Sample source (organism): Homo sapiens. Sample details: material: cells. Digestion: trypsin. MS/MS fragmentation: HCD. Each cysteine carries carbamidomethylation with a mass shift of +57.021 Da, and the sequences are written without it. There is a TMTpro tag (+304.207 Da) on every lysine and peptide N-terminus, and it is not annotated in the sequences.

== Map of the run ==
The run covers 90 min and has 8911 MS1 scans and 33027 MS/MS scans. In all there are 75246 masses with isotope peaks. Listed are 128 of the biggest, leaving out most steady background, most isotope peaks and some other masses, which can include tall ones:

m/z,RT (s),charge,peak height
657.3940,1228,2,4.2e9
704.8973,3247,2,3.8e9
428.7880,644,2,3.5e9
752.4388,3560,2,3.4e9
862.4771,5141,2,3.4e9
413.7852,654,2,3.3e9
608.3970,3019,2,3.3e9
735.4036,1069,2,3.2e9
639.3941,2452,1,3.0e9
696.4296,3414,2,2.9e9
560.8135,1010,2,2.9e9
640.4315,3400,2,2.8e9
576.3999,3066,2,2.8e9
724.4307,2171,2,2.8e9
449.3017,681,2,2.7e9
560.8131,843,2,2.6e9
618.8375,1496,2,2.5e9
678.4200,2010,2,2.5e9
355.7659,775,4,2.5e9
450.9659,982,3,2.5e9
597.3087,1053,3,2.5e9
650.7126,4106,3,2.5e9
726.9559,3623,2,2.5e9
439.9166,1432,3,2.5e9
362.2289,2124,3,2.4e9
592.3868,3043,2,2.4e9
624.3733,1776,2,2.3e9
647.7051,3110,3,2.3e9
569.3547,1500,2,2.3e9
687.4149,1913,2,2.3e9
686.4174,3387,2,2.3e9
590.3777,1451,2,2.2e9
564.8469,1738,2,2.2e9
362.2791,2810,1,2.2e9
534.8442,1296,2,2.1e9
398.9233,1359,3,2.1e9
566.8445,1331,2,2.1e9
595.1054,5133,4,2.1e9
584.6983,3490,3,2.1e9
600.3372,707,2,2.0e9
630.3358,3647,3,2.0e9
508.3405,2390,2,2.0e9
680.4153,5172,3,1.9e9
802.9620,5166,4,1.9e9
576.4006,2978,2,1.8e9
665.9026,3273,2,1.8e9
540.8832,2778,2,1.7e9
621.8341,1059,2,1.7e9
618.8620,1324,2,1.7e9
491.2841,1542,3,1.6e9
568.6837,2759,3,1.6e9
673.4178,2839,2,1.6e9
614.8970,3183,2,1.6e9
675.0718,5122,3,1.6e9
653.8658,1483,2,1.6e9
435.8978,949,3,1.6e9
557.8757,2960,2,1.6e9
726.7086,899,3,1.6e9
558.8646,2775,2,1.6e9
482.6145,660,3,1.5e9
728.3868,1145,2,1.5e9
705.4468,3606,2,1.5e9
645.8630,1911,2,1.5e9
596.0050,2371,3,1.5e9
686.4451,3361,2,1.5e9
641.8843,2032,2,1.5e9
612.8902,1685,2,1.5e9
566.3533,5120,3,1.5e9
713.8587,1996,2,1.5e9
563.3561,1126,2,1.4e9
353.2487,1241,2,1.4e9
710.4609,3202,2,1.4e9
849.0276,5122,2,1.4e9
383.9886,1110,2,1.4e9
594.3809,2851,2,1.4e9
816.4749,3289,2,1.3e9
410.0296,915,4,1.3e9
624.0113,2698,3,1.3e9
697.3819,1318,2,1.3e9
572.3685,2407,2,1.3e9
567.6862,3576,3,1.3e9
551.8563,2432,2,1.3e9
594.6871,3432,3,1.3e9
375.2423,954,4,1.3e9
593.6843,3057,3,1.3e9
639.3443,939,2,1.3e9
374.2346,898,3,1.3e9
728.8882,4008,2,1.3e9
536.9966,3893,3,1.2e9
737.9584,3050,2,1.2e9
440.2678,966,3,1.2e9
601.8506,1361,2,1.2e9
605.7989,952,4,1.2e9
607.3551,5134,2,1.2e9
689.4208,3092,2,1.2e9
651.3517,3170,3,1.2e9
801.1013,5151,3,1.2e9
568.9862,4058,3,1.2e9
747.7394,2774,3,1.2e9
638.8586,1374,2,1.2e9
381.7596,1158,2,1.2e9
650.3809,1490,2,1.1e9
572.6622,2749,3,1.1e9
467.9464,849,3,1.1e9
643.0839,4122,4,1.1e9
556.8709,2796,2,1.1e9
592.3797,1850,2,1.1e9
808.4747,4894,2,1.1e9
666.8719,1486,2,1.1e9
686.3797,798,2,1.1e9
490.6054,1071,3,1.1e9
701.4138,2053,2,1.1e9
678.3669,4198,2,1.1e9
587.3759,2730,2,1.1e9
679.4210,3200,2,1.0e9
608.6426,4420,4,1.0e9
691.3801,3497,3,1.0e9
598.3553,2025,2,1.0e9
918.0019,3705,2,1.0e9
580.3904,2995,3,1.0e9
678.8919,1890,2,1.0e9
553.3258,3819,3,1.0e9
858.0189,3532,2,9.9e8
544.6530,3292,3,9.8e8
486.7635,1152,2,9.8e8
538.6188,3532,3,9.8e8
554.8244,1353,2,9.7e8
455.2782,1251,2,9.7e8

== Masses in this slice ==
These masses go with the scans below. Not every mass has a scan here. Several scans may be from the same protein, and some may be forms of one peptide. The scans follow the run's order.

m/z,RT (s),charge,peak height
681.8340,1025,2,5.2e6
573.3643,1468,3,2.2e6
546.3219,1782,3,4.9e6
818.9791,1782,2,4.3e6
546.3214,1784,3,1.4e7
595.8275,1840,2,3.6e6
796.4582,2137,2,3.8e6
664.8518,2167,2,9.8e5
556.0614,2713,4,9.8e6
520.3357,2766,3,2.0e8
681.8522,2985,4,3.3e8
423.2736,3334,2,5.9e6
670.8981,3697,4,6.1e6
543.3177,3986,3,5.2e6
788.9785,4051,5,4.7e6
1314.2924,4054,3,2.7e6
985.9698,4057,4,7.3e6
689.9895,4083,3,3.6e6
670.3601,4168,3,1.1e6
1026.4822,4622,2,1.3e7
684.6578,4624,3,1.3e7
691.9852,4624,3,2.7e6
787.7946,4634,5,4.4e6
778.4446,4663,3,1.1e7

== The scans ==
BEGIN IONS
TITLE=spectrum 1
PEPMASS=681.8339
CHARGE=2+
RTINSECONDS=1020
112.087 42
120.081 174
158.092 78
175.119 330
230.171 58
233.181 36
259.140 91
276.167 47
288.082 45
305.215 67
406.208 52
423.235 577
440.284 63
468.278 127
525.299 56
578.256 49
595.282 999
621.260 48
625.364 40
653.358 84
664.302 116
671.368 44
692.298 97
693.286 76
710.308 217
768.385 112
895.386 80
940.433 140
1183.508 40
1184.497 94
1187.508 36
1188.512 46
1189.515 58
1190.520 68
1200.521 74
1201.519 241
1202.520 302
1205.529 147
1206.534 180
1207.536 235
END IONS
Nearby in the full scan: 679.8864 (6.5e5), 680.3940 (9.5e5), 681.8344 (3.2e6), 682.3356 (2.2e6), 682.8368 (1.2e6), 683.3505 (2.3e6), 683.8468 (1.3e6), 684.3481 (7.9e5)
Marked peaks: 595.282 -> y5+; 423.235 -> y3+; 175.119 -> y1+; 710.308 -> y6+; 120.081 -> imm. F; 940.433 -> b6+; 468.278 -> b1+; 768.385 -> b4+; 692.298 -> y6-H2O+; 259.140 -> y2-NH3+; 653.358 -> b3+; 895.386 -> y8+; 158.092 -> y1-NH3+; 693.286 -> y6-NH3+; 305.215 -> tag ion; 440.284 -> a1+; 525.299 -> b2+; 406.208 -> y3-NH3+; 578.256 -> y5-NH3+; 276.167 -> y2+; 288.082 -> internal-N[Deamidated]GD; 112.087 -> imm. R-NH3; 625.364 -> a3+
Putative peptide: YGQN[Deamidated]GDFTR - firm
Protein: Signal recognition particle subunit SRP72 (SRP72, O76094)

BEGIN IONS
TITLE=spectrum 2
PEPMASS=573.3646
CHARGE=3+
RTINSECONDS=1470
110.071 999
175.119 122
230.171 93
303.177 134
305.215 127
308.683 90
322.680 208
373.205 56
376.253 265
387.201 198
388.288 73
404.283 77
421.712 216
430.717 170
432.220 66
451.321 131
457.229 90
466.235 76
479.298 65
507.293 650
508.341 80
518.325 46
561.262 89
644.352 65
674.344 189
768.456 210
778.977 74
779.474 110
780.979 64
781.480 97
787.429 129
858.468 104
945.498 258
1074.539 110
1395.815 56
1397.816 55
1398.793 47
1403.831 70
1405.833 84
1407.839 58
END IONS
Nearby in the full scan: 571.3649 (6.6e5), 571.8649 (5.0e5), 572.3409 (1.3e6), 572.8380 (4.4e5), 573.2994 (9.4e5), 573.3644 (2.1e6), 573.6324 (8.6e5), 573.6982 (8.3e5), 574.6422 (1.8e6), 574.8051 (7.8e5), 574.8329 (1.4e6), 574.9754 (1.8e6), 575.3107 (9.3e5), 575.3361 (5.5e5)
Marked peaks: 768.456 -> y4+; 451.321 -> y1+; 305.215 -> tag ion; 508.341 -> y2+; 404.283 -> b1+; 518.325 -> b2+
Putative peptide: VNKPYGK - good
Protein: Histone-lysine N-methyltransferase NSD2 (NSD2, O96028)

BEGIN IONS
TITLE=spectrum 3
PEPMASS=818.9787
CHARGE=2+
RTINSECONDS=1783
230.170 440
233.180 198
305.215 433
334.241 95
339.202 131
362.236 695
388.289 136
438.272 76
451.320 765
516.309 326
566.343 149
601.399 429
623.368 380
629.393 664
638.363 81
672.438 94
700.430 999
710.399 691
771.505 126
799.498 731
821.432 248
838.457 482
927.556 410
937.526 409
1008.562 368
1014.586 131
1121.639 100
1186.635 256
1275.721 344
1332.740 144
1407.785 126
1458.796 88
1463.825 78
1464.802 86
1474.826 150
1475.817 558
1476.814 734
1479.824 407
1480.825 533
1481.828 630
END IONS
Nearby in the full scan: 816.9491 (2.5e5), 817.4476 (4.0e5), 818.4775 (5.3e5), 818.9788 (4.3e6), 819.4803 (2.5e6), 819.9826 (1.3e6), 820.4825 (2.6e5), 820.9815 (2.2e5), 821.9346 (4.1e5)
Marked peaks: 700.430 -> b5+; 451.320 -> y1+; 799.498 -> b6+; 362.236 -> b1+; 710.399 -> y4+; 629.393 -> b4+; 838.457 -> y5+; 305.215 -> tag ion; 601.399 -> a4+; 927.556 -> b7+; 937.526 -> y6+; 623.368 -> y3+; 1008.562 -> y7+; 1275.721 -> y10+; 516.309 -> b3+; 1186.635 -> b10+; 821.432 -> y5-NH3+; 566.343 -> y2+; 339.202 -> internal-PGLA; 1014.586 -> b8+; 771.505 -> a6+; 1121.639 -> y8+; 334.241 -> a1+; 672.438 -> a5+; 638.363 -> y10++; 438.272 -> internal-PGLAV
Putative peptide: GPGLAVQSGDK - firm
Protein: RNA-binding protein 14 (RBM14, Q96PK6)

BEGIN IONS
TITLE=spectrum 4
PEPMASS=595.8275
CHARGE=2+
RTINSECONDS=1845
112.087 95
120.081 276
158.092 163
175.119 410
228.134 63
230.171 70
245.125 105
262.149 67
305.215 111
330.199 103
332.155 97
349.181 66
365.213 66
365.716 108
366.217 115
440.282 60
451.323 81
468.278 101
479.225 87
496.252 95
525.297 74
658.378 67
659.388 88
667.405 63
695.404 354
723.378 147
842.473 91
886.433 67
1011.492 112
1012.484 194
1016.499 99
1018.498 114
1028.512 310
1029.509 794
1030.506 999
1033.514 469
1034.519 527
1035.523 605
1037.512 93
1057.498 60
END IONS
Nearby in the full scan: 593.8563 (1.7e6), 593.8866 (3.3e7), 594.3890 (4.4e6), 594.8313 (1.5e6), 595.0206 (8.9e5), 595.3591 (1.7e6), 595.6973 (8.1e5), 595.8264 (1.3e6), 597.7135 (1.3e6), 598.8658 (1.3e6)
Marked peaks: 175.119 -> y1+; 695.404 -> b4+; 120.081 -> imm. F; 158.092 -> y1-NH3+; 723.378 -> y7+; 305.215 -> tag ion; 245.125 -> y2-NH3+; 468.278 -> b1+; 332.155 -> y3-NH3+; 496.252 -> y4+; 112.087 -> imm. R-NH3; 842.473 -> b5+; 479.225 -> y4-NH3+; 525.297 -> b2+; 262.149 -> y2+; 349.181 -> y3+; 228.134 -> internal-GAV; 667.405 -> a4+; 440.282 -> a1+
Putative peptide: YGAVFSSR - firm
Protein: ATP-dependent DNA helicase DDX11 (DDX11, Q96FC9) (or a close relative)

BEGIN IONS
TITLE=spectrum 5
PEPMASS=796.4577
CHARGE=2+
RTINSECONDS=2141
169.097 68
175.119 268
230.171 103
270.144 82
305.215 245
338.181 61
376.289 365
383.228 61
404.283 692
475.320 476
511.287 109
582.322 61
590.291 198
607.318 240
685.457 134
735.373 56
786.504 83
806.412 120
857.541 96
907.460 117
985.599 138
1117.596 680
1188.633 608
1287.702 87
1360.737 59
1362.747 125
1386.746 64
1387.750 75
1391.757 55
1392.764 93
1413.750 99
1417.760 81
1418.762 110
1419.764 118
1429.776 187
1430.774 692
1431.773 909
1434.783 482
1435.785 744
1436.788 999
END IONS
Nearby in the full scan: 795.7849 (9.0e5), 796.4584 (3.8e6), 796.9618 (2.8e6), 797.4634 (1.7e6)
Marked peaks: 404.283 -> b1+; 1117.596 -> y10+; 1188.633 -> y11+; 475.320 -> b2+; 376.289 -> a1+; 175.119 -> y1+; 305.215 -> tag ion; 607.318 -> y5+; 590.291 -> y5-NH3+; 985.599 -> b7+; 685.457 -> b4+; 806.412 -> y7+; 907.460 -> y8+; 511.287 -> internal-PLTAQ; 857.541 -> b6+; 786.504 -> b5+; 270.144 -> internal-PAT; 169.097 -> internal-AP; 383.228 -> internal-APLT; 338.181 -> y2+; 735.373 -> y6+
Putative peptide: VAPLTAQPATYR - firm
Protein: RNA-binding protein 14 (RBM14, Q96PK6)

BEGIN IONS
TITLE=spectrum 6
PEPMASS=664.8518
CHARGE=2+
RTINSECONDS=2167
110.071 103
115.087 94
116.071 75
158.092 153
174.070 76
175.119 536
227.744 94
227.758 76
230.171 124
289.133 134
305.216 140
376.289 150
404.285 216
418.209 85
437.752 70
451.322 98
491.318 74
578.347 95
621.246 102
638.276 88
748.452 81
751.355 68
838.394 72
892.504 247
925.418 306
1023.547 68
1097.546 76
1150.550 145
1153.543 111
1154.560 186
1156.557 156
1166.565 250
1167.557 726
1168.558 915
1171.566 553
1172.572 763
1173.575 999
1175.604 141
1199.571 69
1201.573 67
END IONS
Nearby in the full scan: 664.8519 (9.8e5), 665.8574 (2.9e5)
Marked peaks: 175.119 -> y1+; 925.418 -> y9+; 892.504 -> b7+; 404.285 -> b1+; 158.092 -> y1-NH3+; 376.289 -> a1+; 305.216 -> tag ion; 289.133 -> y2-NH3+; 621.246 -> y6-NH3+; 578.347 -> b3+; 638.276 -> y6+; 748.452 -> b5+; 491.318 -> b2+; 838.394 -> y8+; 1023.547 -> b8+; 751.355 -> y7+
Putative peptide: VSSLGSGMMR - firm
Protein: Phosphatidylinositol-3-phosphatase SAC1 (SACM1L, Q9NTJ5)

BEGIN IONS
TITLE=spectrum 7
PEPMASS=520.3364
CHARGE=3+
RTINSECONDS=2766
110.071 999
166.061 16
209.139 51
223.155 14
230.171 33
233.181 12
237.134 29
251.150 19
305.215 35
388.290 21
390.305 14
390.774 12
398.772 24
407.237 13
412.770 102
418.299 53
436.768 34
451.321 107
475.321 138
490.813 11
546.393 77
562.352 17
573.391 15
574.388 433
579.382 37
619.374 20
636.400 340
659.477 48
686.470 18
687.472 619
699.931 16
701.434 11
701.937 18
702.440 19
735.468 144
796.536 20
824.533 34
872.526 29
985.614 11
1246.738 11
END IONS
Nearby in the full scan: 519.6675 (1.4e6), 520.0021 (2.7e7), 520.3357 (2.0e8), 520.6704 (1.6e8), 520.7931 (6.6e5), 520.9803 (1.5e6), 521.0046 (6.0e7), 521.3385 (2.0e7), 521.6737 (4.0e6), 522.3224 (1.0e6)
Marked peaks: 110.071 -> imm. H; 687.472 -> b4+; 574.388 -> b3+; 636.400 -> y3+; 735.468 -> y4+; 475.321 -> b2+; 451.321 -> y1+; 412.770 -> b5++; 546.393 -> a3+; 418.299 -> b1+; 209.139 -> internal-HV-CO; 659.477 -> a4+; 579.382 -> y2+; 305.215 -> tag ion; 436.768 -> y5++; 824.533 -> b5+; 237.134 -> internal-HV; 872.526 -> y5+; 619.374 -> y3-NH3+; 796.536 -> a5+; 251.150 -> internal-LH; 562.352 -> y2-NH3+; 390.305 -> a1+; 223.155 -> internal-LH-CO; 985.614 -> y6+; 490.813 -> b7++
Putative peptide: LGVLHVGQK - firm
Protein: Phosphatidylinositol-3-phosphatase SAC1 (SACM1L, Q9NTJ5)

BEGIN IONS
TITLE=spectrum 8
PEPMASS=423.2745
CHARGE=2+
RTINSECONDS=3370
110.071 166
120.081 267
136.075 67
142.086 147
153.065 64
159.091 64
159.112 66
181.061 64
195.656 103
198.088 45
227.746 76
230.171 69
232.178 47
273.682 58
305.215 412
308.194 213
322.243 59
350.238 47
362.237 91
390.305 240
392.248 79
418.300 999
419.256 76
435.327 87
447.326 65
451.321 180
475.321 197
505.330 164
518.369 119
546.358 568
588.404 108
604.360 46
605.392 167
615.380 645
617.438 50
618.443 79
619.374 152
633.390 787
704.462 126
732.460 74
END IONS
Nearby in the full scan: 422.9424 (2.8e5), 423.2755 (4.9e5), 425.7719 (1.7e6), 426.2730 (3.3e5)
Marked peaks: no ion series assigned
Putative peptide: not identified

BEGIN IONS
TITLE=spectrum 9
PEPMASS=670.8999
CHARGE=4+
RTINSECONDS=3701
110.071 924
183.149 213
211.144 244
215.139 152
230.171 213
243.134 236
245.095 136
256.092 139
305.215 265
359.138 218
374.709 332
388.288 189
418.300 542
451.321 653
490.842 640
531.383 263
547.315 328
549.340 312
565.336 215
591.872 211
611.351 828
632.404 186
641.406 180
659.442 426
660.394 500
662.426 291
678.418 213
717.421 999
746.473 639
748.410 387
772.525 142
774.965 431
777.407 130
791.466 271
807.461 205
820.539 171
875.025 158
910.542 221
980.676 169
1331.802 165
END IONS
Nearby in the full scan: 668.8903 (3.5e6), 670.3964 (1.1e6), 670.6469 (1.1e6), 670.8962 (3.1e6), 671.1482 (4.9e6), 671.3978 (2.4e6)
Marked peaks: 110.071 -> imm. H; 611.351 -> y2+; 451.321 -> y1+; 418.300 -> b1+; 774.965 -> b8++; 659.442 -> b3+; 748.410 -> y3+; 374.709 -> y3++; 305.215 -> tag ion; 531.383 -> b2+; 910.542 -> b11++; 875.025 -> b10++; 772.525 -> b4+; 777.407 -> internal-NKDD
Putative peptide: ILQINKDDVTALHCK - firm
Protein: Signal recognition particle subunit SRP72 (SRP72, O76094)

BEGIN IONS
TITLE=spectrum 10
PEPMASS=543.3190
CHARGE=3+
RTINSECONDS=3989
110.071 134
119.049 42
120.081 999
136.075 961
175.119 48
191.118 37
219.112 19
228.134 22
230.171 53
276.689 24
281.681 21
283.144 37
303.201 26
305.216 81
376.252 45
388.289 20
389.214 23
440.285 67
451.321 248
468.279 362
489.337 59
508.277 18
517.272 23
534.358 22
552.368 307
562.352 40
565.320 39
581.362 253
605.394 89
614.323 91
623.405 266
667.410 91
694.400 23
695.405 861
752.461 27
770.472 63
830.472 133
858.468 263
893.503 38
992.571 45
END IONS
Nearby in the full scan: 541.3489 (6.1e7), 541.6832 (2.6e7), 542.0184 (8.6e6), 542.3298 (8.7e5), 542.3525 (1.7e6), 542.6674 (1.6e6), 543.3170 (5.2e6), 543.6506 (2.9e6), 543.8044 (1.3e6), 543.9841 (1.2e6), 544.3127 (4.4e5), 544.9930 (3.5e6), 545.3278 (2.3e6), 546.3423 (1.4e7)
Marked peaks: 120.081 -> imm. F; 136.075 -> imm. Y; 695.405 -> b3+; 468.279 -> b1+; 552.368 -> y2+; 623.405 -> y3+; 858.468 -> b4+; 581.362 -> b2+; 451.321 -> y1+; 830.472 -> a4+; 667.410 -> a3+; 605.394 -> y3-H2O+; 305.216 -> tag ion; 440.285 -> a1+; 770.472 -> y4+; 191.118 -> internal-FA-CO; 752.461 -> y4-H2O+; 303.201 -> y3-H2O++; 276.689 -> y2++; 534.358 -> y2-H2O+; 228.134 -> internal-LN; 219.112 -> internal-FA
Putative peptide: YLNYFATK - firm
Protein: Netrin receptor UNC5C (UNC5C, O95185) (or a close relative)

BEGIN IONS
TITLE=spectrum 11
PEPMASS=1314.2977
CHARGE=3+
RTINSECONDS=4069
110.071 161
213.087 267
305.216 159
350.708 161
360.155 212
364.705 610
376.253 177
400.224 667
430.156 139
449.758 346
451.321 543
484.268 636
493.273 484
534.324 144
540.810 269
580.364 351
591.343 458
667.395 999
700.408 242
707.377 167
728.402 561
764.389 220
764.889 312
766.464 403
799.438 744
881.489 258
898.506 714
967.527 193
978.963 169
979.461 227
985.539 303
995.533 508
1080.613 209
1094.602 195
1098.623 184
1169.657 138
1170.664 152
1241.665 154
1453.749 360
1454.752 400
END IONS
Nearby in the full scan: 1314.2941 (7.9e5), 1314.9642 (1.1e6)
Marked peaks: 667.395 -> y3+; 799.438 -> b6+; 898.506 -> b7+; 400.224 -> b6++; 484.268 -> b8-H2O++; 364.705 -> b5++; 728.402 -> b5+; 451.321 -> y1+; 995.533 -> y6+; 493.273 -> b8++; 591.343 -> b4+; 766.464 -> y4+; 1454.752 -> y10+ isotope; 1453.749 -> y10+; 580.364 -> y2+; 449.758 -> b7++; 764.889 -> b13++ isotope; 985.539 -> b8+; 540.810 -> b9-H2O++; 213.087 -> internal-DP; 881.489 -> y5+; 700.408 -> a5+; 979.461 -> b18++ isotope; 764.389 -> b13++; 360.155 -> internal-PDF; 1080.613 -> b9-H2O+; 1094.602 -> y7+; 967.527 -> b8-H2O+; 1098.623 -> b9+; 376.253 -> b1+; 978.963 -> b18++; 110.071 -> imm. H; 305.216 -> tag ion; 1241.665 -> y8+; 1170.664 -> b10+ isotope; 534.324 -> b3+; 430.156 -> internal-AQDD; 1169.657 -> b10+
Putative peptide: ASAGHAVSIAQDDAGADDWETDPDFVNDVSEK - firm
Protein: Src substrate cortactin (CTTN, Q14247)

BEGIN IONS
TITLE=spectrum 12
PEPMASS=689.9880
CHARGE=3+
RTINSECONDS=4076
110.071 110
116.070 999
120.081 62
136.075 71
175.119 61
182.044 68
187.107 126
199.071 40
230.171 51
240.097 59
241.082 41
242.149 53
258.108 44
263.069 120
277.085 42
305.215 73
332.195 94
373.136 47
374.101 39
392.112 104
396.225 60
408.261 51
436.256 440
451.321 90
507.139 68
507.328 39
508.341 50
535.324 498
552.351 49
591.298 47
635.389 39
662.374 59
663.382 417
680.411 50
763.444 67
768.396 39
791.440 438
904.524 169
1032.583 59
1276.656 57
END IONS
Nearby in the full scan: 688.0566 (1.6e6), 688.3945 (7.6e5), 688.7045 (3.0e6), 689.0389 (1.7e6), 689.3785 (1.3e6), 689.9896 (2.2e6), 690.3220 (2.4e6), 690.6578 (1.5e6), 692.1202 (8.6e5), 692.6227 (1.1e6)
Marked peaks: 116.070 -> y1+; 535.324 -> b2+; 436.256 -> b1+; 791.440 -> b4+; 663.382 -> b3+; 904.524 -> b5+; 187.107 -> y2+; 263.069 -> internal-DM[Oxidation]; 392.112 -> internal-DM[Oxidation]E; 305.215 -> tag ion; 507.139 -> internal-DM[Oxidation]ED; 763.444 -> a4+; 240.097 -> internal-QE-H2O; 1032.583 -> b6+; 1276.656 -> b8+; 242.149 -> internal-QL; 408.261 -> a1+; 373.136 -> internal-QED; 258.108 -> internal-QE; 277.085 -> internal-M[Oxidation]E; 374.101 -> internal-DM[Oxidation]E-H2O; 507.328 -> a2+; 635.389 -> a3+
Putative peptide: MVQQLQEDVDM[Oxidation]EDAP - firm
Protein: Probable ribosome biogenesis protein RLP24 (RSL24D1, Q9UHA3)

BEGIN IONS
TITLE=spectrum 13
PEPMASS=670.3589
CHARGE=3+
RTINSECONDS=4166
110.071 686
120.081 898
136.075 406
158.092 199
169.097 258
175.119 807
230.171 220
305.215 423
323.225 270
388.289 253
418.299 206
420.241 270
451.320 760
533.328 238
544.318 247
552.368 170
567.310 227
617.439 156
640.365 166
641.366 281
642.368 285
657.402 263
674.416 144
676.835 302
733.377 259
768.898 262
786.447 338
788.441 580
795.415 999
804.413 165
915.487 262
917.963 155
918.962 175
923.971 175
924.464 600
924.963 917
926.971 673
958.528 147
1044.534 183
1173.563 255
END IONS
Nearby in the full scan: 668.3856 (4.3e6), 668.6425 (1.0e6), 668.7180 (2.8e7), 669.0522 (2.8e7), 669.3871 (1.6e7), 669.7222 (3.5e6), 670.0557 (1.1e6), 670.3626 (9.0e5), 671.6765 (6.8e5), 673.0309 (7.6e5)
Marked peaks: 795.415 -> y13++; 120.081 -> imm. F; 175.119 -> y1+; 305.215 -> tag ion; 786.447 -> y7+; 676.835 -> b8++; 420.241 -> b1+; 657.402 -> y6+; 768.898 -> b10++; 915.487 -> y8+; 733.377 -> b9++; 1173.563 -> y10+; 544.318 -> y5+; 567.310 -> b2+; 158.092 -> y1-NH3+; 1044.534 -> y9+; 804.413 -> b11++
Putative peptide: DFLREEEEIAAQVR - firm
Protein: HMG domain-containing protein 4 (HMGXB4, Q9UGU5)

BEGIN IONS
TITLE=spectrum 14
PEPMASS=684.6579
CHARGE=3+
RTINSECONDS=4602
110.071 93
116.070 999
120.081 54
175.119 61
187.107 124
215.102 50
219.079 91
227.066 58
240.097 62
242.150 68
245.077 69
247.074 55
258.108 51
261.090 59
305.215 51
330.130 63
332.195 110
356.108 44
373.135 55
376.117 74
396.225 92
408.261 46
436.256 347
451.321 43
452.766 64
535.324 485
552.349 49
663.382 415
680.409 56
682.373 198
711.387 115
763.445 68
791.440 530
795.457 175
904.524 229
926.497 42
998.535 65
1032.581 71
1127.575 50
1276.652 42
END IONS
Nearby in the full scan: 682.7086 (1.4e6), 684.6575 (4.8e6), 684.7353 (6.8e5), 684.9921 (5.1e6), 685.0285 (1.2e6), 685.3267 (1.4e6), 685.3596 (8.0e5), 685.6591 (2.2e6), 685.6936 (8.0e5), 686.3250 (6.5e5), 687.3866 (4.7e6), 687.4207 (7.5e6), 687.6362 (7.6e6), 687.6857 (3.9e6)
Compared with scan 12, this peptide measures about 15.99 Da lighter. Shared peaks include that scan's b2+, b3+, b4+, b5+, b6+, b8+, y1+ and y2+.
Marked peaks: 116.070 -> y1+; 791.440 -> b4+; 535.324 -> b2+; 663.382 -> b3+; 436.256 -> b1+; 904.524 -> b5+; 187.107 -> y2+; 219.079 -> internal-DM-CO; 376.117 -> internal-DME; 1032.581 -> b6+; 245.077 -> internal-ED; 242.150 -> internal-QL; 763.445 -> a4+; 330.130 -> internal-DVD; 240.097 -> internal-QE-H2O; 261.090 -> internal-ME; 227.066 -> internal-ED-H2O; 247.074 -> internal-DM; 373.135 -> internal-QED; 258.108 -> internal-QE; 305.215 -> tag ion; 215.102 -> internal-DV; 408.261 -> a1+; 1276.652 -> b8+
Putative peptide: MVQQLQEDVDMEDAP - firm
Protein: Probable ribosome biogenesis protein RLP24 (RSL24D1, Q9UHA3)

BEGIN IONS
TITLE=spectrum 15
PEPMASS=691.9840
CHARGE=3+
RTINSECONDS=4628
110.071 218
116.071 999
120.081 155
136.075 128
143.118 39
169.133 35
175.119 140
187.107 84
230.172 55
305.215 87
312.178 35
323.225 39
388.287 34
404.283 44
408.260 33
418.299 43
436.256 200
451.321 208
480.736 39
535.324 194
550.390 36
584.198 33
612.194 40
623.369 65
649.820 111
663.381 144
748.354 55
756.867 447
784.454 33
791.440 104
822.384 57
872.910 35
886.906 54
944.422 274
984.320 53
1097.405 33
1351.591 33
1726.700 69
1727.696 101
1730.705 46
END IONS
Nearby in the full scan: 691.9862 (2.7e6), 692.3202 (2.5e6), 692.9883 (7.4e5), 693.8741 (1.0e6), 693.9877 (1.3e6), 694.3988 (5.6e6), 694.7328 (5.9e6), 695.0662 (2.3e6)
Marked peaks: 116.071 -> y1+; 436.256 -> b1+; 535.324 -> b2+; 663.381 -> b3+; 791.440 -> b4+; 305.215 -> tag ion; 187.107 -> y2+; 408.260 -> a1+
Putative peptide: MVQQLQEDVDMEDAP with a sodium ion in place of a proton (+21.982 Da) (unlocalised) - tentative
Protein: Probable ribosome biogenesis protein RLP24 (RSL24D1, Q9UHA3), if the peptide is right

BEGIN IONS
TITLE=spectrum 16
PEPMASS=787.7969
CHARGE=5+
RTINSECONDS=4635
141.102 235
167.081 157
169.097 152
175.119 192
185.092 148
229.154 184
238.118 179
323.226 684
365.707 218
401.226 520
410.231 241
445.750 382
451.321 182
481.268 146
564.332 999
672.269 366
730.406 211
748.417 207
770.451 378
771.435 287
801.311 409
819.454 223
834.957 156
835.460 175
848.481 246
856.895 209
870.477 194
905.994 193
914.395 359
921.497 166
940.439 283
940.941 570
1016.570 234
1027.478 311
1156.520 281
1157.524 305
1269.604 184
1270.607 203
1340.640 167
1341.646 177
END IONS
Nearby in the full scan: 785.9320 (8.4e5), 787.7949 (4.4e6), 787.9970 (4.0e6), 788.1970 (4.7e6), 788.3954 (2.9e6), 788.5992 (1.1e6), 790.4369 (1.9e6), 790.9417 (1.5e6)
Marked peaks: no ion series assigned
Putative peptide: no confident match

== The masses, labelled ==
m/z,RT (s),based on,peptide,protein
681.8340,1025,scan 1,YGQN[Deamidated]GDFTR,SRP72
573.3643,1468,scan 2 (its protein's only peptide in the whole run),VNKPYGK,NSD2 (rests on one peptide)
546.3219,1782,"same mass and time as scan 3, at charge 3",GPGLAVQSGDK,RBM14
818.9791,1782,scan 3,GPGLAVQSGDK,RBM14
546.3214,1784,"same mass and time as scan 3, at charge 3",GPGLAVQSGDK,RBM14
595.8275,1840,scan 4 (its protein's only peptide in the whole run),YGAVFSSR,DDX11 (or a close relative) (rests on one peptide)
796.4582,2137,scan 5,VAPLTAQPATYR,RBM14
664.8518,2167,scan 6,VSSLGSGMMR,SACM1L
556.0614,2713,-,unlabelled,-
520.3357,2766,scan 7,LGVLHVGQK,SACM1L
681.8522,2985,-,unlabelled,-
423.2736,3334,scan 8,unlabelled,-
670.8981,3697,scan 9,ILQINKDDVTALHCK,SRP72
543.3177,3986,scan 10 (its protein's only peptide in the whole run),YLNYFATK,UNC5C (or a close relative) (rests on one peptide)
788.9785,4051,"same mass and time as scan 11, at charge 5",ASAGHAVSIAQDDAGADDWETDPDFVNDVSEK,CTTN
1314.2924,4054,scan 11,ASAGHAVSIAQDDAGADDWETDPDFVNDVSEK,CTTN
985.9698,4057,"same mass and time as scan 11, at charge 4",ASAGHAVSIAQDDAGADDWETDPDFVNDVSEK,CTTN
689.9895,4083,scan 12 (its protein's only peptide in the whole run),MVQQLQEDVDM[Oxidation]EDAP,RSL24D1 (rests on one peptide)
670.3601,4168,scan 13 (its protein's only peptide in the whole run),DFLREEEEIAAQVR,HMGXB4 (rests on one peptide)
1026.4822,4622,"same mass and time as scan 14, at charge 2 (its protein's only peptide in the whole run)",MVQQLQEDVDMEDAP,RSL24D1 (rests on one peptide)
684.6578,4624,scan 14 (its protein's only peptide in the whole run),MVQQLQEDVDMEDAP,RSL24D1 (rests on one peptide)
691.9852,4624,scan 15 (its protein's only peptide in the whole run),MVQQLQEDVDMEDAP + a sodium ion in place of a proton (+21.982 Da) (site open) (only a guess),"RSL24D1, if the peptide is right (rests on one peptide)"
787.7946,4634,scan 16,unlabelled,-
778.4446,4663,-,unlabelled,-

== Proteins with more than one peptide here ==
- Scans 1 and 9: 2 peptides of Signal recognition particle subunit SRP72 (SRP72, O76094). These scans cover residues 21-29 and 37-51 of its 671 residues.
- Scans 3 and 5: 2 peptides of RNA-binding protein 14 (RBM14, Q96PK6). These scans cover residues 154-164 and 227-238 of its 669 residues.
- Scans 6 and 7: 2 peptides of Phosphatidylinositol-3-phosphatase SAC1 (SACM1L, Q9NTJ5). These scans cover residues 325-334 and 415-423 of its 587 residues.